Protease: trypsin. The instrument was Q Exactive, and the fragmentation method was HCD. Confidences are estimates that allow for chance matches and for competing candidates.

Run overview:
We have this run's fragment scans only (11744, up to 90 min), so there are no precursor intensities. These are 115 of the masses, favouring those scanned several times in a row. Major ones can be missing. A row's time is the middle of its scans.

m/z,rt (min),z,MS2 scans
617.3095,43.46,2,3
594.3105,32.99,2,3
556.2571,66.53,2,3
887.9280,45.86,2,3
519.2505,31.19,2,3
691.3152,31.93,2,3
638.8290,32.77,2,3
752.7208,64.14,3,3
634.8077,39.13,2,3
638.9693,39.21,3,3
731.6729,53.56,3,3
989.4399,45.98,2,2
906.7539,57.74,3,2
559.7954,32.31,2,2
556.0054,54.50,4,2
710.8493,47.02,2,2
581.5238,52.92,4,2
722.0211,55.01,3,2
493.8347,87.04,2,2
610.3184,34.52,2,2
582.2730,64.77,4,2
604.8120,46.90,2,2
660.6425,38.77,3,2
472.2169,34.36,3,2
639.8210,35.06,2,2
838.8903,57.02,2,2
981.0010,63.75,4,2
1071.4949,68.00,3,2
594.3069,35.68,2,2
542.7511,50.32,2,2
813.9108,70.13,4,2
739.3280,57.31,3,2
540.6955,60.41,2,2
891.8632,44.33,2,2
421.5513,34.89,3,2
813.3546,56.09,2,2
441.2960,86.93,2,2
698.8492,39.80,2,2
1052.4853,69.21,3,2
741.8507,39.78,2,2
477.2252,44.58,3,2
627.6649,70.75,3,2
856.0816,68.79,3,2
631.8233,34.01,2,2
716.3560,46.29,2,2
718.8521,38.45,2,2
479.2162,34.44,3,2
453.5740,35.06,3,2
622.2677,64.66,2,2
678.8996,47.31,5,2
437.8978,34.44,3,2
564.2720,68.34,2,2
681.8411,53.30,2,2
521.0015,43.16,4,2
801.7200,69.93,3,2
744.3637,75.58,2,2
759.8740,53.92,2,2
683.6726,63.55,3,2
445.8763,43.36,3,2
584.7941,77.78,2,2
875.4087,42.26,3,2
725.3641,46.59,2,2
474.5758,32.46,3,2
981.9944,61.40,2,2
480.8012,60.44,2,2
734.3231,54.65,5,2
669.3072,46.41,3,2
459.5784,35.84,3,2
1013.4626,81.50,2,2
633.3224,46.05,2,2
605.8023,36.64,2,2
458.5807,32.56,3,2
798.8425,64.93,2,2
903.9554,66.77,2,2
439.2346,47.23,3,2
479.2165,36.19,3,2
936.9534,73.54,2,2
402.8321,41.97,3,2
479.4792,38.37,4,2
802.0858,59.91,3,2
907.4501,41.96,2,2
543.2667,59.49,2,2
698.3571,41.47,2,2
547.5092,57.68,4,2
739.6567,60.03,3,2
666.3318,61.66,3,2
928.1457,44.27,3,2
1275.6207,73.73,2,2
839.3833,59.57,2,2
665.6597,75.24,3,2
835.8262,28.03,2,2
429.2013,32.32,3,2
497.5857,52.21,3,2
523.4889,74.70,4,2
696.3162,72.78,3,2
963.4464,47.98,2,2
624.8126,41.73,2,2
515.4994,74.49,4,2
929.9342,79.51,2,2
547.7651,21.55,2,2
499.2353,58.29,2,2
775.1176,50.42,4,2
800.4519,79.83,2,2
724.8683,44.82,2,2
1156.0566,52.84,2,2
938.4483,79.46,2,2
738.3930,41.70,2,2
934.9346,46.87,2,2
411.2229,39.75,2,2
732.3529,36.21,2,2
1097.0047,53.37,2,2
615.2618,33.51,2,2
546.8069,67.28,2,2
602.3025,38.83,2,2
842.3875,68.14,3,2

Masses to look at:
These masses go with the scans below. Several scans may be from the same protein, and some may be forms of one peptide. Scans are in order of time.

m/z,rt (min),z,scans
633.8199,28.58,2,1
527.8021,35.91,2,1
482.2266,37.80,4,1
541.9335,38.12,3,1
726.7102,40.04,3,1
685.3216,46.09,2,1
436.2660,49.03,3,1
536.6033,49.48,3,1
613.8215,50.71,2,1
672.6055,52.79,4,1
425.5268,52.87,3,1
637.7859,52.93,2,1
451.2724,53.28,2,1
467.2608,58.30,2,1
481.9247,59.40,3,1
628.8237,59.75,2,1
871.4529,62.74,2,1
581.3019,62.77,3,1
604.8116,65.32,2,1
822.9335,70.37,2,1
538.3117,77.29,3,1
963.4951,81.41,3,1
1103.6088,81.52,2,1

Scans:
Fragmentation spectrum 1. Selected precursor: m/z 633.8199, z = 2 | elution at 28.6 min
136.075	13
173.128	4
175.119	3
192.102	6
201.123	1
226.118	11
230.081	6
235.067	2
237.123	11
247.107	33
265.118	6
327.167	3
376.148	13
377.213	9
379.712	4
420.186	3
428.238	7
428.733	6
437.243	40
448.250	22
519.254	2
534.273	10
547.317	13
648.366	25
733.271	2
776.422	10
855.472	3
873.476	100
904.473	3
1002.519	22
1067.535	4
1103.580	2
Peak annotations:
y1	175.119
y3	377.213
y4	448.250
y5	547.317
y6	648.366
y7	776.422
y8	873.476
y8^2	437.243
y9	1002.519
b2	265.118
y7-H2O^2	379.712
y8-H2O	855.472
y8-H2O^2	428.238
y8-NH3^2	428.733
b2-H2O	247.107
b3-H2O	376.148
a2	237.123
int TV-CO	173.128
int TV	201.123
int PQ	226.118
int PQT	327.167
Y immonium	136.075
Best hit: YTEPQTVATTR - confident, 99%

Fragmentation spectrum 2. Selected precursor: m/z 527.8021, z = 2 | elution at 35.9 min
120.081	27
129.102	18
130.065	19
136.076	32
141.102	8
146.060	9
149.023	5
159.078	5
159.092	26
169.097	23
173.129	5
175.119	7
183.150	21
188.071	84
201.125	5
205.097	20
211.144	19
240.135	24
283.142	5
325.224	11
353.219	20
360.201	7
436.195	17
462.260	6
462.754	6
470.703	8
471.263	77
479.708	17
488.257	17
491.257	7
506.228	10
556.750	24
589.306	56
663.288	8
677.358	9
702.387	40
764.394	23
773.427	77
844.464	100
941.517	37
Peak annotations:
y1	175.119
y3	360.201
y4	488.257
y5	589.306
y6	702.387
y7	773.427
y8	844.464
y9	941.517
y9^2	471.263
b2	211.144
b4	353.219
y9-H2O^2	462.260
a2	183.150
a4	325.224
int PA-CO	141.102
int PA	169.097
int PAA	240.135
Best hit: LPAALTQGQR - confident, 99%

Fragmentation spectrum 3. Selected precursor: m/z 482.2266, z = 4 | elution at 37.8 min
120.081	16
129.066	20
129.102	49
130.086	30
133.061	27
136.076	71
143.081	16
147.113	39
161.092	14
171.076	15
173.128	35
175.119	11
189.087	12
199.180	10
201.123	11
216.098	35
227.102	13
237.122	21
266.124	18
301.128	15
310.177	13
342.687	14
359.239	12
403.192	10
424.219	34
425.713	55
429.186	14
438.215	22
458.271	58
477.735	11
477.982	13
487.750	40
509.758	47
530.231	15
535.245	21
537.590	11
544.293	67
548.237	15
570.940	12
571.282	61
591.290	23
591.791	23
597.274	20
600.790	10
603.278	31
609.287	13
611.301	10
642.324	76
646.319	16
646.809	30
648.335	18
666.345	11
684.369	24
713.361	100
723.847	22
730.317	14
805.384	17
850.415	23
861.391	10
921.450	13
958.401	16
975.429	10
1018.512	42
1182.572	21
Peak annotations:
y1	147.113
y2	310.177
y4	424.219
y5	571.282
y6	642.324
y7	713.361
y8	850.415
y8^2	425.713
y9	921.450
y10	1018.512
y10^2	509.758
y11^2	591.290
y13^2	723.847
y14^2	805.384
y14^4	403.192
y15^3	570.940
b2	216.098
y1-H2O	129.102
y1-NH3	130.086
y12-NH3^2	646.809
b9-NH3^2	530.231
int AA	143.081
int HQ	266.124
int YH	301.128
int YHQ	429.186
F immonium	120.081
Y immonium	136.076
y11^2 13C	591.791
Best hit: TNTYHQYPAHAAFGGYK - confident, 99%

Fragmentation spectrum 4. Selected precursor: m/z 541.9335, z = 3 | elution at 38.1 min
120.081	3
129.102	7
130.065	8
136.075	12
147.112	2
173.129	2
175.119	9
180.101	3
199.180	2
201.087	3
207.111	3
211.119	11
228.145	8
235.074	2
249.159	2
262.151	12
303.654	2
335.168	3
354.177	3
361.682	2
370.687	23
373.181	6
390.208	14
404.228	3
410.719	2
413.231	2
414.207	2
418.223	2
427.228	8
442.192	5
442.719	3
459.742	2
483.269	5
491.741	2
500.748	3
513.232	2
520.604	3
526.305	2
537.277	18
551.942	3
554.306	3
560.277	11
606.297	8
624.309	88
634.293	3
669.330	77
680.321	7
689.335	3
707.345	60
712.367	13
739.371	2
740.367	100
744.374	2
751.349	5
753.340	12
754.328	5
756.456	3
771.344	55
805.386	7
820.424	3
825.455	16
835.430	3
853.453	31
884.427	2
Peak annotations:
y1	175.119
y2	262.151
y3	390.208
y4	537.277
y5	624.309
y6	771.344
y7	884.427
y7^2	442.719
b2	228.145
b5	483.269
b6	554.306
b7	669.330
b7^2	335.168
b8	740.367
b8^2	370.687
b9	853.453
b9^2	427.228
b10^2	500.748
y3-NH3	373.181
y5-H2O	606.297
y5-H2O^2	303.654
y6-CH4SO	707.345
y6-H2O	753.340
y7-CH4SO	820.424
y7-CH4SO^2	410.719
b2-NH3	211.119
b8-H2O^2	361.682
b9-H2O^2	418.223
b10-H2O^2	491.741
a6	526.305
a9	825.455
precursor-CH4SO^3	520.604
int M[Oxidation]S	235.074
int PGTAD	442.192
int PGTADA	513.232
F immonium	120.081
Best hit: ARPGTADAIM[Oxidation]SFQSR - confident, 99%

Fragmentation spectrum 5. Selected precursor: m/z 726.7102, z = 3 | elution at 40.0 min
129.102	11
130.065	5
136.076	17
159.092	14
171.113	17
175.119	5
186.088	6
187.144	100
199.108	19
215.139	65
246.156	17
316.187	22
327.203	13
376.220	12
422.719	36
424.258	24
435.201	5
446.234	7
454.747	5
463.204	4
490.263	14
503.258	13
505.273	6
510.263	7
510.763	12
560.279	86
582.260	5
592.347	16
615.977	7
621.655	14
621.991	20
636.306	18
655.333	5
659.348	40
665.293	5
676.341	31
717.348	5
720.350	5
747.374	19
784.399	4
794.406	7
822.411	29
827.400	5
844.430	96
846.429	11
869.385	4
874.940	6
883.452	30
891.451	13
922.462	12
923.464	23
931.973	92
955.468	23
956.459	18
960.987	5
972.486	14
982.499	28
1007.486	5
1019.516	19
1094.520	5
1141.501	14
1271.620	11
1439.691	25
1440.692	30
Peak annotations:
y3	376.220
y4	490.263
y5	676.341
y6	747.374
y7	844.430
y7^2	422.719
y8	972.486
y11^2	636.306
y13	1439.691
y13^2	720.350
y14^2	784.399
y16^2	883.452
y17^2	931.973
y17^3	621.655
y18^2	982.499
y18^3	655.333
b2	215.139
b3	316.187
y1-H2O	129.102
y7-NH3	827.400
y8-NH3	955.468
y16-NH3^2	874.940
y17-NH3^2	923.464
a2	187.144
int TP-CO	171.113
int TP	199.108
int PTK	327.203
int PPTK	424.258
int PPTKPA	592.347
W immonium	159.092
y17^3 13C	621.991
y13 13C	1440.692
Best hit: TITPPTKPAPSDQPAWNTQK - confident, 99%

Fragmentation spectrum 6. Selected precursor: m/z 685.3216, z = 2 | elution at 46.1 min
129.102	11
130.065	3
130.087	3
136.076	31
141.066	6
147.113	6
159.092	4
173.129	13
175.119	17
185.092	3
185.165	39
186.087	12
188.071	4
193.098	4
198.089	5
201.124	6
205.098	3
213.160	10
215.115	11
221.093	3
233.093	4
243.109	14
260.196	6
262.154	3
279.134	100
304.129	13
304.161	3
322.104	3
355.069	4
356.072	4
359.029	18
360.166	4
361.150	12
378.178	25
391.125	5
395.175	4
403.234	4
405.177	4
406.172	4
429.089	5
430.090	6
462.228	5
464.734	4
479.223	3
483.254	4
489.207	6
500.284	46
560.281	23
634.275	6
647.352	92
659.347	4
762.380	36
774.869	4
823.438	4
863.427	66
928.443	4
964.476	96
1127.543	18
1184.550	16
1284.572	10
Peak annotations:
y1	175.119
y2	304.161
y3	403.234
y4	500.284
y5	647.352
y6	762.380
y7	863.427
y8	964.476
y9	1127.543
y10	1184.550
b3	186.087
b4	243.109
b5	406.172
y4-NH3	483.254
b6-H2O	489.207
a4	215.115
a5	378.178
int GY-CO	193.098
int GY	221.093
Y immonium	136.076
Best hit: GGAGYTTDFPVER - confident, 99%

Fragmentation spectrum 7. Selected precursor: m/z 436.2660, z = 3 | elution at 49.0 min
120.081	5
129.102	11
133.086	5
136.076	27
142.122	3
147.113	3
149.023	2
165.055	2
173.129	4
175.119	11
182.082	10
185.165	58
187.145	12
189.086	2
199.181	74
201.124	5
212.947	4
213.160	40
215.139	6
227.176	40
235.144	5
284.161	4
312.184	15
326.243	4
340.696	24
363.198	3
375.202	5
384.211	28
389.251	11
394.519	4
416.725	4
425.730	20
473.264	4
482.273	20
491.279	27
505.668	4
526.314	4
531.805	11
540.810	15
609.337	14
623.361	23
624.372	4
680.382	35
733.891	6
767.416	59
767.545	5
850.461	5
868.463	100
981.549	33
Peak annotations:
y1	175.119
y3	389.251
y4	526.314
y5	623.361
y5^2	312.184
y6	680.382
y6^2	340.696
y7	767.416
y7^2	384.211
y8	868.463
y9	981.549
y9^2	491.279
y10^2	540.810
b2	227.176
b3	326.243
y7-H2O^2	375.202
y8-H2O	850.461
y8-H2O^2	425.730
y9-H2O^2	482.273
y10-H2O^2	531.805
a2	199.181
int LV-CO	185.165
int LT-CO	187.145
int TS	189.086
int LV	213.160
int LT	215.139
Best hit: ILVLTSGPHTIR - confident, 99%

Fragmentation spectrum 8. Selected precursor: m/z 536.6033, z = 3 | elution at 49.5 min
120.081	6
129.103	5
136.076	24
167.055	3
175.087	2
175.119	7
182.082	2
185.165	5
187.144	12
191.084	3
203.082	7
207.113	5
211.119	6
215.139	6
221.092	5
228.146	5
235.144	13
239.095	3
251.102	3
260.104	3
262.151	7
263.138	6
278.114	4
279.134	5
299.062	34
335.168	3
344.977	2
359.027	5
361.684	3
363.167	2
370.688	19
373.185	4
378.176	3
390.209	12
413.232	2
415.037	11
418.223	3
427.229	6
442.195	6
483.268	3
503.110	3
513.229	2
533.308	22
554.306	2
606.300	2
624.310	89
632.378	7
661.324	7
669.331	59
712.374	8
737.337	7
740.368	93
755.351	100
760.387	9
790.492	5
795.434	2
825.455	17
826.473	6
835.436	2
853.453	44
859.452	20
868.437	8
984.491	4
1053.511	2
Against scan 4, this peptide measures about 15.99 Da lighter. Recurring here: scan 4's b8, b8^2, b9, b9^2, y1, y2, y3 and y5. Shifted by that mass: that scan's y6 to 755.351, y7 to 868.437.
Peak annotations:
y1	175.119
y2	262.151
y3	390.209
y5	624.310
y6	755.351
y6^2	378.176
y7	868.437
b2	228.146
b5	483.268
b6	554.306
b7	669.331
b7^2	335.168
b8	740.368
b8^2	370.688
b9	853.453
b9^2	427.229
b10	984.491
y3-NH3	373.185
y5-H2O	606.300
y6-H2O	737.337
b2-NH3	211.119
b8-H2O^2	361.684
b9-H2O	835.436
b9-H2O^2	418.223
b11-H2O	1053.511
a8	712.374
a9	825.455
int SFQ	363.167
int PGTAD	442.195
int PGTADA	513.229
F immonium	120.081
Best hit: ARPGTADAIMSFQSR - confident, 99%

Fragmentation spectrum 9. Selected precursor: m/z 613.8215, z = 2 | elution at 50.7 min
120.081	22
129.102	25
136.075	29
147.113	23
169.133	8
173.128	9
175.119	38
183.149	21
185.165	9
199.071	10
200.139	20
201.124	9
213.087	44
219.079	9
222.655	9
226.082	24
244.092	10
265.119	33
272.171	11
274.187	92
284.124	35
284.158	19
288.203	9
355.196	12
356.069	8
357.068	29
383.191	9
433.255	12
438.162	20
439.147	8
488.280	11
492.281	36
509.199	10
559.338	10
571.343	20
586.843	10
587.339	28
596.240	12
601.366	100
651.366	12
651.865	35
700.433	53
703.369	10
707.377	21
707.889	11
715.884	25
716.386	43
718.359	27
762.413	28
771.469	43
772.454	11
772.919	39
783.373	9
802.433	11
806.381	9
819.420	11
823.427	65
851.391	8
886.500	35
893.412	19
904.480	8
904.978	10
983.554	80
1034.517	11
Peak annotations:
y1	175.119
y2	274.187
y4	488.280
y5	601.366
y6	700.433
y7	771.469
y8	886.500
y9	983.554
y9^2	492.281
b2	244.092
b2-H2O	226.082
b4-H2O	438.162
b4-NH3	439.147
b5-H2O	509.199
b10-H2O	1034.517
int PDA	284.124
int PDAV	383.191
Best hit: ENPDAVLVDVR - confident, 99%

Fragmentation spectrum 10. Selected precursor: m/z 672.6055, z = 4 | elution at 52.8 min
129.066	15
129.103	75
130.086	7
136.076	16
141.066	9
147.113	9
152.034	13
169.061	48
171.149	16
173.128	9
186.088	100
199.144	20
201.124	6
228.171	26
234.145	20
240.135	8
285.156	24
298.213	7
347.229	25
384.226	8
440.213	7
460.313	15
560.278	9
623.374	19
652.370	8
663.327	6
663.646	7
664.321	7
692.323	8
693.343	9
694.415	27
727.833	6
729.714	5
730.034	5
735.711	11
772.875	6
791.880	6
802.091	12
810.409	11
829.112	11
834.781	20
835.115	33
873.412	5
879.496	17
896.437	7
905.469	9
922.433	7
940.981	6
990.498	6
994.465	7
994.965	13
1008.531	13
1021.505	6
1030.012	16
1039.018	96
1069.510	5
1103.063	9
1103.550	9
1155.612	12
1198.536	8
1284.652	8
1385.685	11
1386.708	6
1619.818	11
Peak annotations:
y1	147.113
y2	234.145
y3	347.229
y4	460.313
y5	623.374
y6	694.415
y8	879.496
y9	1008.531
y10	1155.612
y11	1284.652
y12	1385.685
y14	1619.818
y14^2	810.409
y18^2	990.498
y19^2	1039.018
y20^2	1103.063
y20^3	735.711
y23^3	834.781
b2	186.088
b3	285.156
b4	384.226
y1-H2O	129.103
y1-NH3	130.086
y19-H2O^2	1030.012
b2-NH3	169.061
int VV-CO	171.149
int LS-CO	173.128
int VV	199.144
int LS	201.124
int VK	228.171
int VVV	298.213
Y immonium	136.076
y23^3 13C	835.115
Best hit: GQVVVKPGTTTPHTEFEGQAYILSK - confident, 99%

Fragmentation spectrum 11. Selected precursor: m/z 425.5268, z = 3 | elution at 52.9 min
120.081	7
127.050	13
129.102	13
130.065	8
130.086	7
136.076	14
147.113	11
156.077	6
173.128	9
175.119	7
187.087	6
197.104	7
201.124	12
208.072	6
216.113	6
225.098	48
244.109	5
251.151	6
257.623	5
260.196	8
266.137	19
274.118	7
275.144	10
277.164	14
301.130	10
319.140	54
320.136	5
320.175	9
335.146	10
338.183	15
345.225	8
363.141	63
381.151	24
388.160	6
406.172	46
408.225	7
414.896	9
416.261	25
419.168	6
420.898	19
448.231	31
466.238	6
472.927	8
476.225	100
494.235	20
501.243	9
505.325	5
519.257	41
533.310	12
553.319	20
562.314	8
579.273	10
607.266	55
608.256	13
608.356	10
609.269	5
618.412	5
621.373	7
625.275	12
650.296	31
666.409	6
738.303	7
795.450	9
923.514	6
Peak annotations:
y2	319.140
y3	406.172
y4	519.257
y5	650.296
b3	381.151
b4	494.235
b5	625.275
y2-H2O	301.130
y3-H2O	388.160
y4-H2O	501.243
b3-H2O	363.141
b4-H2O	476.225
b5-H2O	607.266
b6-H2O	738.303
a4	466.238
int LS-CO	173.128
int SH-CO	197.104
int LS	201.124
int SH	225.098
int HL	251.151
int LSH	338.183
Y immonium	136.076
Best hit: ENHLMMLSHY - confident, 99%

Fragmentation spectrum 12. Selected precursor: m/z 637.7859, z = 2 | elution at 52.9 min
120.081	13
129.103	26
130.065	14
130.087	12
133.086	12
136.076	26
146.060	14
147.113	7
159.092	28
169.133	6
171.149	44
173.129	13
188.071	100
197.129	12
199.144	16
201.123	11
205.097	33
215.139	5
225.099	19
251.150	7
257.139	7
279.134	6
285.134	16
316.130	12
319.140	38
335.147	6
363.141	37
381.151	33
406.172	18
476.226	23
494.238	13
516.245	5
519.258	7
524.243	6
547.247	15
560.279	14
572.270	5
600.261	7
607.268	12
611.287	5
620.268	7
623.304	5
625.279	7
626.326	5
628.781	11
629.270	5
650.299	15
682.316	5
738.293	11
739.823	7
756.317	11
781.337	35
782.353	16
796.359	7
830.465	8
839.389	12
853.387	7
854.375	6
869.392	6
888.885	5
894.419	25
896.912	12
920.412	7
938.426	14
Same neutral mass as scan 11, at another charge and at about the same time. Shared peaks include scan 11's b3, b4, b5, y2, y3, y4 and y5.
Peak annotations:
y2	319.140
y3	406.172
y4	519.258
y5	650.299
y6	781.337
y7	894.419
y8^2	516.245
b3	381.151
b4	494.238
b5	625.279
b6	756.317
b7	869.392
b9^2	547.247
b3-H2O	363.141
b4-H2O	476.226
b5-H2O	607.268
b8-H2O	938.426
precursor-H2O^2	628.781
precursor-NH3^2	629.270
Y immonium	136.076
Best hit: ENHLMMLSHY - confident, 99%

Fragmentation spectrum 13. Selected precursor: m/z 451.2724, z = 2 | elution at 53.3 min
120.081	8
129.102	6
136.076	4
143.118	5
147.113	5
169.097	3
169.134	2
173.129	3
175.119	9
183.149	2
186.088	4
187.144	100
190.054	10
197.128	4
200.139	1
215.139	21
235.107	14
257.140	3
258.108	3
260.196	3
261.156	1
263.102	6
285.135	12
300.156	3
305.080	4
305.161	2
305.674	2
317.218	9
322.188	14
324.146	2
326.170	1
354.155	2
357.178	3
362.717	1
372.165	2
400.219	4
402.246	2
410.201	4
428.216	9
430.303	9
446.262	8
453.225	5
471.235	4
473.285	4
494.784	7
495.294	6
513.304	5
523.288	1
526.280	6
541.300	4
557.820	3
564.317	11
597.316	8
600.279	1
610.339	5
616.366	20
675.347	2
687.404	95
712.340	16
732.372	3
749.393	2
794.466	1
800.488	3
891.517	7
Peak annotations:
y1	147.113
y2	260.196
y3	317.218
y4	430.303
y6	616.366
y7	687.404
y8	800.488
b2	215.139
y1-H2O	129.102
b2-H2O	197.128
a2	187.144
int AGE	258.108
int GEL	300.156
int GELG	357.178
Best hit: TLAGELGIK - confident, 99%

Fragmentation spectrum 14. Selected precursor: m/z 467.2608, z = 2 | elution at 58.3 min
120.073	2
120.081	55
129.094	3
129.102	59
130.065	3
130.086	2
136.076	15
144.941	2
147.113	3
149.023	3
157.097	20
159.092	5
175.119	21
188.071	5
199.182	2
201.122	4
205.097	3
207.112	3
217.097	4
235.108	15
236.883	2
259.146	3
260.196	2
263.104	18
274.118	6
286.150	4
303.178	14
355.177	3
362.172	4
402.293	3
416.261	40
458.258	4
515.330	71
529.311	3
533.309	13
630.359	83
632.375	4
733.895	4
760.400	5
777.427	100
Peak annotations:
y1	175.119
y2	303.178
y3	416.261
y4	515.330
y5	630.359
y6	777.427
b2	157.097
y6-NH3	760.400
a2	129.102
precursor-H2O^2	458.258
int FD-CO	235.108
int FD	263.104
int VFD	362.172
F immonium	120.081
Best hit: GVFDVLQR - confident, 99%

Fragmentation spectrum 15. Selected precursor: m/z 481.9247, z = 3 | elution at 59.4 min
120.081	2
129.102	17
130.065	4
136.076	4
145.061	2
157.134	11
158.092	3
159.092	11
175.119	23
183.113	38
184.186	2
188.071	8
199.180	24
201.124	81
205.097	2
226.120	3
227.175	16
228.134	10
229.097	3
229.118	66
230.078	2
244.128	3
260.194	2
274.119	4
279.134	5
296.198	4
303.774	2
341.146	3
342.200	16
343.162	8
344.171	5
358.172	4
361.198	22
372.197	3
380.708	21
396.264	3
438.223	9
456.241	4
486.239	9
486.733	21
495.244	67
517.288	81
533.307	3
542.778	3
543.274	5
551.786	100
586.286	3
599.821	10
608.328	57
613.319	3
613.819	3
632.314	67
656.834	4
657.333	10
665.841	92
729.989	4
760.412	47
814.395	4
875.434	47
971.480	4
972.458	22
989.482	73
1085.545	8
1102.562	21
Peak annotations:
y1	175.119
y2	361.198
y4	517.288
y5	632.314
y6	760.412
y6^2	380.708
y7	875.434
y7^2	438.223
y8	989.482
y8^2	495.244
y9	1102.562
y9^2	551.786
y10^2	608.328
y11^2	665.841
b2	229.118
b3	342.200
y1-NH3	158.092
y2-NH3	344.171
y6-NH3^2	372.197
y8-H2O	971.480
y8-NH3	972.458
y8-H2O^2	486.239
y8-NH3^2	486.733
y9-NH3	1085.545
y9-H2O^2	542.778
y9-NH3^2	543.274
y10-NH3^2	599.821
y11-H2O^2	656.834
y11-NH3^2	657.333
a2	201.124
int IL-CO	199.180
int IL	227.175
int LN	228.134
int ND	230.078
int DK	244.128
int LND	343.162
int NDK	358.172
W immonium	159.092
Best hit: LDILNDKDGVWR - confident, 99%

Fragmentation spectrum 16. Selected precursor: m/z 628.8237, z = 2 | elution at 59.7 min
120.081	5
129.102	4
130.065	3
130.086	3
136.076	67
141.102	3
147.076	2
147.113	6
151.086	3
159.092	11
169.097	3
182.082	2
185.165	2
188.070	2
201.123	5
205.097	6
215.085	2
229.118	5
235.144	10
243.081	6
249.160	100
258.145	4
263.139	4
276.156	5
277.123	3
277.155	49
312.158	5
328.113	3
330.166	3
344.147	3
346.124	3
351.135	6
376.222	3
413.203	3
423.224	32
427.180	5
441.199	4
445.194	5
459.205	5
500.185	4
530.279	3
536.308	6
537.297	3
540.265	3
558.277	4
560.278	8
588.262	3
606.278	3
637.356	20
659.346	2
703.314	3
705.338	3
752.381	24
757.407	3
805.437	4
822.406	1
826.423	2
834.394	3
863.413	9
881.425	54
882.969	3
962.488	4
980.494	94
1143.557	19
Peak annotations:
y1	147.113
y2	276.156
y3	423.224
y4	536.308
y5	637.356
y6	752.381
y7	881.425
y8	980.494
y9	1143.557
b2	277.155
b3	376.222
y1-H2O	129.102
y1-NH3	130.086
y2-H2O	258.145
y7-H2O	863.413
y8-H2O	962.488
a2	249.160
int VE-CO	201.123
int VE	229.118
int YV-CO	235.144
int YV	263.139
int DTI-H2O	312.158
int EDT-H2O	328.113
int DTI	330.166
int VED	344.147
int EDT	346.124
int VEDT	445.194
F immonium	120.081
Y immonium	136.076
Best hit: LYVEDTIFEK - confident, 99%

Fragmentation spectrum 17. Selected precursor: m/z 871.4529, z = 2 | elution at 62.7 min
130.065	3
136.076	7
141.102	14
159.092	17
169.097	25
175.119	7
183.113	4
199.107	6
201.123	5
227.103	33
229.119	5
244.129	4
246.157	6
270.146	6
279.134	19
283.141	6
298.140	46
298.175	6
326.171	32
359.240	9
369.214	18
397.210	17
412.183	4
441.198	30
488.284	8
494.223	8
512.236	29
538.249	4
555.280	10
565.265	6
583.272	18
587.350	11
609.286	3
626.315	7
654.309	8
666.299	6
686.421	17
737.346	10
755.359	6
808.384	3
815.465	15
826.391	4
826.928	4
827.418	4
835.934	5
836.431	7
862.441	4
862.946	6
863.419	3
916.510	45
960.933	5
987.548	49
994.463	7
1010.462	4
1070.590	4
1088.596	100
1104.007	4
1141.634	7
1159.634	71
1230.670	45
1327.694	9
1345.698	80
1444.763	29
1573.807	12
Peak annotations:
y1	175.119
y2	246.157
y3	359.240
y4	488.284
y5	587.350
y6	686.421
y7	815.465
y8	916.510
y9	987.548
y10	1088.596
y11	1159.634
y12	1230.670
y13	1345.698
y14	1444.763
y15	1573.807
y16^2	835.934
b2	169.097
b3	298.140
b4	397.210
b5	512.236
b6	583.272
b7	654.309
b8	755.359
b9	826.391
y10-H2O	1070.590
y13-H2O	1327.694
y16-H2O^2	826.928
y16-NH3^2	827.418
b5-H2O	494.223
b6-H2O	565.265
b8-H2O	737.346
b9-H2O	808.384
a2	141.102
a3	270.146
a4	369.214
a6	555.280
a7	626.315
precursor-H2O^2	862.441
precursor-NH3^2	862.946
int PE-CO	199.107
int EV-CO	201.123
int PE	227.103
int EV	229.119
int AAT	244.129
int PEV	326.171
int PEVD	441.198
y16^2 13C	836.431
Best hit: APEVDAATATEVVELAR - confident, 99%

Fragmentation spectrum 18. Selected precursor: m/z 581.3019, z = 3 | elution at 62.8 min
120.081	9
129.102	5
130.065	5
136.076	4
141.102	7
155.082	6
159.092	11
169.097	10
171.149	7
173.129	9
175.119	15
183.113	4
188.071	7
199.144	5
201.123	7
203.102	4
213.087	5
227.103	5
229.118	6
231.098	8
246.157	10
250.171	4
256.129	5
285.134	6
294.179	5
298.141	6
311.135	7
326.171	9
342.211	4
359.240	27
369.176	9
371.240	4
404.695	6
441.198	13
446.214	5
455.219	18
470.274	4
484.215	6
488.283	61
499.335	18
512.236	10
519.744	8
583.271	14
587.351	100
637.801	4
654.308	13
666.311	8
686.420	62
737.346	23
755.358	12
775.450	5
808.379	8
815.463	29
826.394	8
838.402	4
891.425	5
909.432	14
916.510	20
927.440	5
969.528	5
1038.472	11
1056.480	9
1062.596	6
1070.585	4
Same neutral mass as scan 17, in a different charge state and at about the same time. Shared peaks include that scan's y1, y2, y3, y4, y5, y6, y7 and y8.
Peak annotations:
y1	175.119
y2	246.157
y3	359.240
y4	488.283
y5	587.351
y5^2	294.179
y6	686.420
y7	815.463
y8	916.510
b2	169.097
b3	298.141
b5	512.236
b6	583.271
b7	654.308
b8	755.358
b9	826.394
b10	927.440
b11	1056.480
y3-NH3	342.211
y4-H2O	470.274
y9-H2O	969.528
y10-H2O	1070.585
b8-H2O	737.346
b9-H2O	808.379
b10-H2O	909.432
b11-H2O	1038.472
a2	141.102
int VV-CO	171.149
int VV	199.144
int EV-CO	201.123
int TE-CO	203.102
int TE-H2O	213.087
int PE	227.103
int EV	229.118
int TE	231.098
int PEV	326.171
int PEVD	441.198
Best hit: APEVDAATATEVVELAR - confident, 99%

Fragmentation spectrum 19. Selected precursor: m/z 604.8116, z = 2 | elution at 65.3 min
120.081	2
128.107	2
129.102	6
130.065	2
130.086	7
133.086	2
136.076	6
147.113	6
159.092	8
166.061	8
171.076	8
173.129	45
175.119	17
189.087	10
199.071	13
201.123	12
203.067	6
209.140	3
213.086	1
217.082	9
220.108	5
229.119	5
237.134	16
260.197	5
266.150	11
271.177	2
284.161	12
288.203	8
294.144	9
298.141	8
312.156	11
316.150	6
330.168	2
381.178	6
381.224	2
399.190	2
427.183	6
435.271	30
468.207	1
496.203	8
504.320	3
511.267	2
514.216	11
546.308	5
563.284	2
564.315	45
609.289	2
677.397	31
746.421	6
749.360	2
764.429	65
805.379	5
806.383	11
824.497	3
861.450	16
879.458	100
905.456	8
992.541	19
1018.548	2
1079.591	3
Peak annotations:
y1	175.119
y2	288.203
y3	435.271
y4	564.315
y5	677.397
y6	764.429
y7	879.458
y8	992.541
b2	217.082
b3	330.168
y2-NH3	271.177
y4-H2O	546.308
y6-H2O	746.421
y7-H2O	861.450
b2-H2O	199.071
b3-H2O	312.156
b4-H2O	427.183
b5-H2O	514.216
a2	189.087
int SI-CO	173.129
int SI	201.123
int DS	203.067
int ID	229.119
int SID-H2O	298.141
int SID	316.150
F immonium	120.081
Best hit: ESIDSLEFLR - confident, 99%

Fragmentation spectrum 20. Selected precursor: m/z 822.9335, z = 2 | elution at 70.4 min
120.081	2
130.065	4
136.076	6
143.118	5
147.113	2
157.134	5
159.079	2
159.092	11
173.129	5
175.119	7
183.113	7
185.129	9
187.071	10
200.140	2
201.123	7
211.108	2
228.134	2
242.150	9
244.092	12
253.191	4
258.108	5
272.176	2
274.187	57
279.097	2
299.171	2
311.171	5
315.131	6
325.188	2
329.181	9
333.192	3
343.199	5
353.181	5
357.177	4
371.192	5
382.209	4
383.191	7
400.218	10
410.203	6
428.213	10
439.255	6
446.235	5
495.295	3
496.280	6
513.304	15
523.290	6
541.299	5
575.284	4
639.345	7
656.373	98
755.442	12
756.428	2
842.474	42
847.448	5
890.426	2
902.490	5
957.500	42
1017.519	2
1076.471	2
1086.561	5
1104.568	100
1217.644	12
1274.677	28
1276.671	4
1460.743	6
Peak annotations:
y1	175.119
y2	274.187
y4	446.235
y6	656.373
y7	755.442
y8	842.474
y9	957.500
y10	1104.568
y11	1217.644
y12	1274.677
y14	1460.743
b2	185.129
b3	242.150
b4	371.192
b5	428.213
b6	541.299
b9	890.426
y6-NH3	639.345
b4-H2O	353.181
b5-H2O	410.203
b6-H2O	523.290
a2	157.134
a4	343.199
a5	400.218
a6	513.304
int GE	187.071
int GEG	244.092
int AGE	258.108
int AGEG	315.131
int GEGI	357.177
int PIGD	383.191
F immonium	120.081
Best hit: LAGEGIFDSVPIGDVR - confident, 99%

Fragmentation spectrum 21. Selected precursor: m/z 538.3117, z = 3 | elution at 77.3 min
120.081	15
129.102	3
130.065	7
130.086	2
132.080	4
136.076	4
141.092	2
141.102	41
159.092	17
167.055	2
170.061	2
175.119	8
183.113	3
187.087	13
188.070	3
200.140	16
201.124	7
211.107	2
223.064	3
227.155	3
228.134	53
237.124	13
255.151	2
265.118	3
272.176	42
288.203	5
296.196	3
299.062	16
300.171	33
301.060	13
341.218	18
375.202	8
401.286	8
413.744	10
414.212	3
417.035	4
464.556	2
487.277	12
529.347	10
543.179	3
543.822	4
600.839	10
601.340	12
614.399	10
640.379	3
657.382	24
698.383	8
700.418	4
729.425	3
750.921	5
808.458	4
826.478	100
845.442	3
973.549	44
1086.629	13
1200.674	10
Peak annotations:
y5	614.399
y6	729.425
y7	826.478
y7^2	413.744
y8	973.549
y8^2	487.277
y9	1086.629
y9^2	543.822
y10	1200.674
y10^2	600.839
y11^2	657.382
b2	300.171
b5	640.379
y1-H2O	129.102
y1-NH3	130.086
a2	272.176
int IN-CO	200.140
int IN	228.134
int INI	341.218
int NIF	375.202
int WIN	414.212
F immonium	120.081
W immonium	159.092
y10^2 13C	601.340
Best hit: IWINIFPDRPLTK - confident, 98%

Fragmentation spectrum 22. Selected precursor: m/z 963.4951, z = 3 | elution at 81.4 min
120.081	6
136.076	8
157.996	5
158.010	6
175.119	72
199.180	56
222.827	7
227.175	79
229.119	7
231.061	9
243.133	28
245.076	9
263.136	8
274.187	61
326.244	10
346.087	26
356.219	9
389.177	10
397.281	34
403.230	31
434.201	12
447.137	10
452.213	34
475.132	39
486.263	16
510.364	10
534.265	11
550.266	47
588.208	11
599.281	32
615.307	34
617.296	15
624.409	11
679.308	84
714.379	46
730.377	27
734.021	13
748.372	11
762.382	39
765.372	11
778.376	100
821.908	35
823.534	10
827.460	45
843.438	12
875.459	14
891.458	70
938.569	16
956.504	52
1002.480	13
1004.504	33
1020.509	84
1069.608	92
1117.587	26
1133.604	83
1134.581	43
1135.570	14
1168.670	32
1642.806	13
Peak annotations:
y1	175.119
y2	274.187
y3	403.230
y4	550.266
y5	679.308
y6	778.376
y7	891.458
y8	1020.509
b2	227.175
b3	326.244
b4	397.281
b5	510.364
b6	624.409
b8	823.534
b9	938.569
b10	1069.608
b11	1168.670
b15	1642.806
b15^2	821.908
y5-CH4SO	615.307
y6-CH4SO	714.379
y7-CH4SO	827.460
y8-CH4SO	956.504
b14-H2O^2	748.372
a2	199.180
int VE	229.119
int DD	231.061
int EI	243.133
int DE	245.076
int DDD	346.087
int EIL	356.219
int DDDE	475.132
Best hit: ILVALNKADMVDDDEILELVEM[Oxidation]EVR - confident, 99%

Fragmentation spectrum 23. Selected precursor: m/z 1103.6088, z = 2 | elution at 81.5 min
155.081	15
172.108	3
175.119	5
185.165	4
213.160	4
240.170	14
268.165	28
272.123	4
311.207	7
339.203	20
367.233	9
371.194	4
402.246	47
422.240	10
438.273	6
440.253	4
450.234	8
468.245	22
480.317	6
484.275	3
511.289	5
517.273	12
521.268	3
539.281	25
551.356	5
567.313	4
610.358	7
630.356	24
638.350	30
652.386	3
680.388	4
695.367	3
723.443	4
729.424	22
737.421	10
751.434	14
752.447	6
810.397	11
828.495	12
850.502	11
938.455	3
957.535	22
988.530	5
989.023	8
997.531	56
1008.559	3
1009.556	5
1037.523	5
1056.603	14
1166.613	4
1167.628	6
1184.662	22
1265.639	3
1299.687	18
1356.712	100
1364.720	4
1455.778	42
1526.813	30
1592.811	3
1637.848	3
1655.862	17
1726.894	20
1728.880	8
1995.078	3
Peak annotations:
y1	175.119
y4	402.246
y5	517.273
y6	630.356
y7	729.424
y8	828.495
y9	957.535
y10	1056.603
y11	1184.662
y12	1299.687
y13	1356.712
y14	1455.778
y15	1526.813
y16	1655.862
y17	1726.894
y20^2	997.531
b2	213.160
b4	367.233
b5	480.317
b6	551.356
b8	751.434
b9	850.502
y11-NH3	1167.628
y16-H2O	1637.848
y20-H2O^2	988.530
y20-NH3^2	989.023
a2	185.165
a8	723.443
int PG	155.081
int LPG	268.165
int AEA	272.123
int PGIA	339.203
int GIAE	371.194
int PGIAE	468.245
int PGIAEA	539.281
Best hit: VLPGIAEAVGDQVEVVLDGGIR - confident, 99%

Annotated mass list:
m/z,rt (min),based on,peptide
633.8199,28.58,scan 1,YTEPQTVATTR
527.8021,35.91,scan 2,LPAALTQGQR
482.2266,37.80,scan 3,TNTYHQYPAHAAFGGYK
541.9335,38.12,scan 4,ARPGTADAIM[Oxidation]SFQSR
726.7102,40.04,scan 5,TITPPTKPAPSDQPAWNTQK
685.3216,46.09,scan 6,GGAGYTTDFPVER
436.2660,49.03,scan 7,ILVLTSGPHTIR
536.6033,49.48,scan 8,ARPGTADAIMSFQSR
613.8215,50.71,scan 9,ENPDAVLVDVR
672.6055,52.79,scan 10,GQVVVKPGTTTPHTEFEGQAYILSK
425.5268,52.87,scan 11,ENHLMMLSHY
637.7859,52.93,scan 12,ENHLMMLSHY
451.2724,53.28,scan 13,TLAGELGIK
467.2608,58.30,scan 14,GVFDVLQR
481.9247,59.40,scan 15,LDILNDKDGVWR
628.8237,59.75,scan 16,LYVEDTIFEK
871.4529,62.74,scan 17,APEVDAATATEVVELAR
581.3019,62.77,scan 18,APEVDAATATEVVELAR
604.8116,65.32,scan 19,ESIDSLEFLR
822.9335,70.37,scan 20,LAGEGIFDSVPIGDVR
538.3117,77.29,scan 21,IWINIFPDRPLTK
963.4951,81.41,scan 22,ILVALNKADMVDDDEILELVEM[Oxidation]EVR
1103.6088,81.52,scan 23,VLPGIAEAVGDQVEVVLDGGIR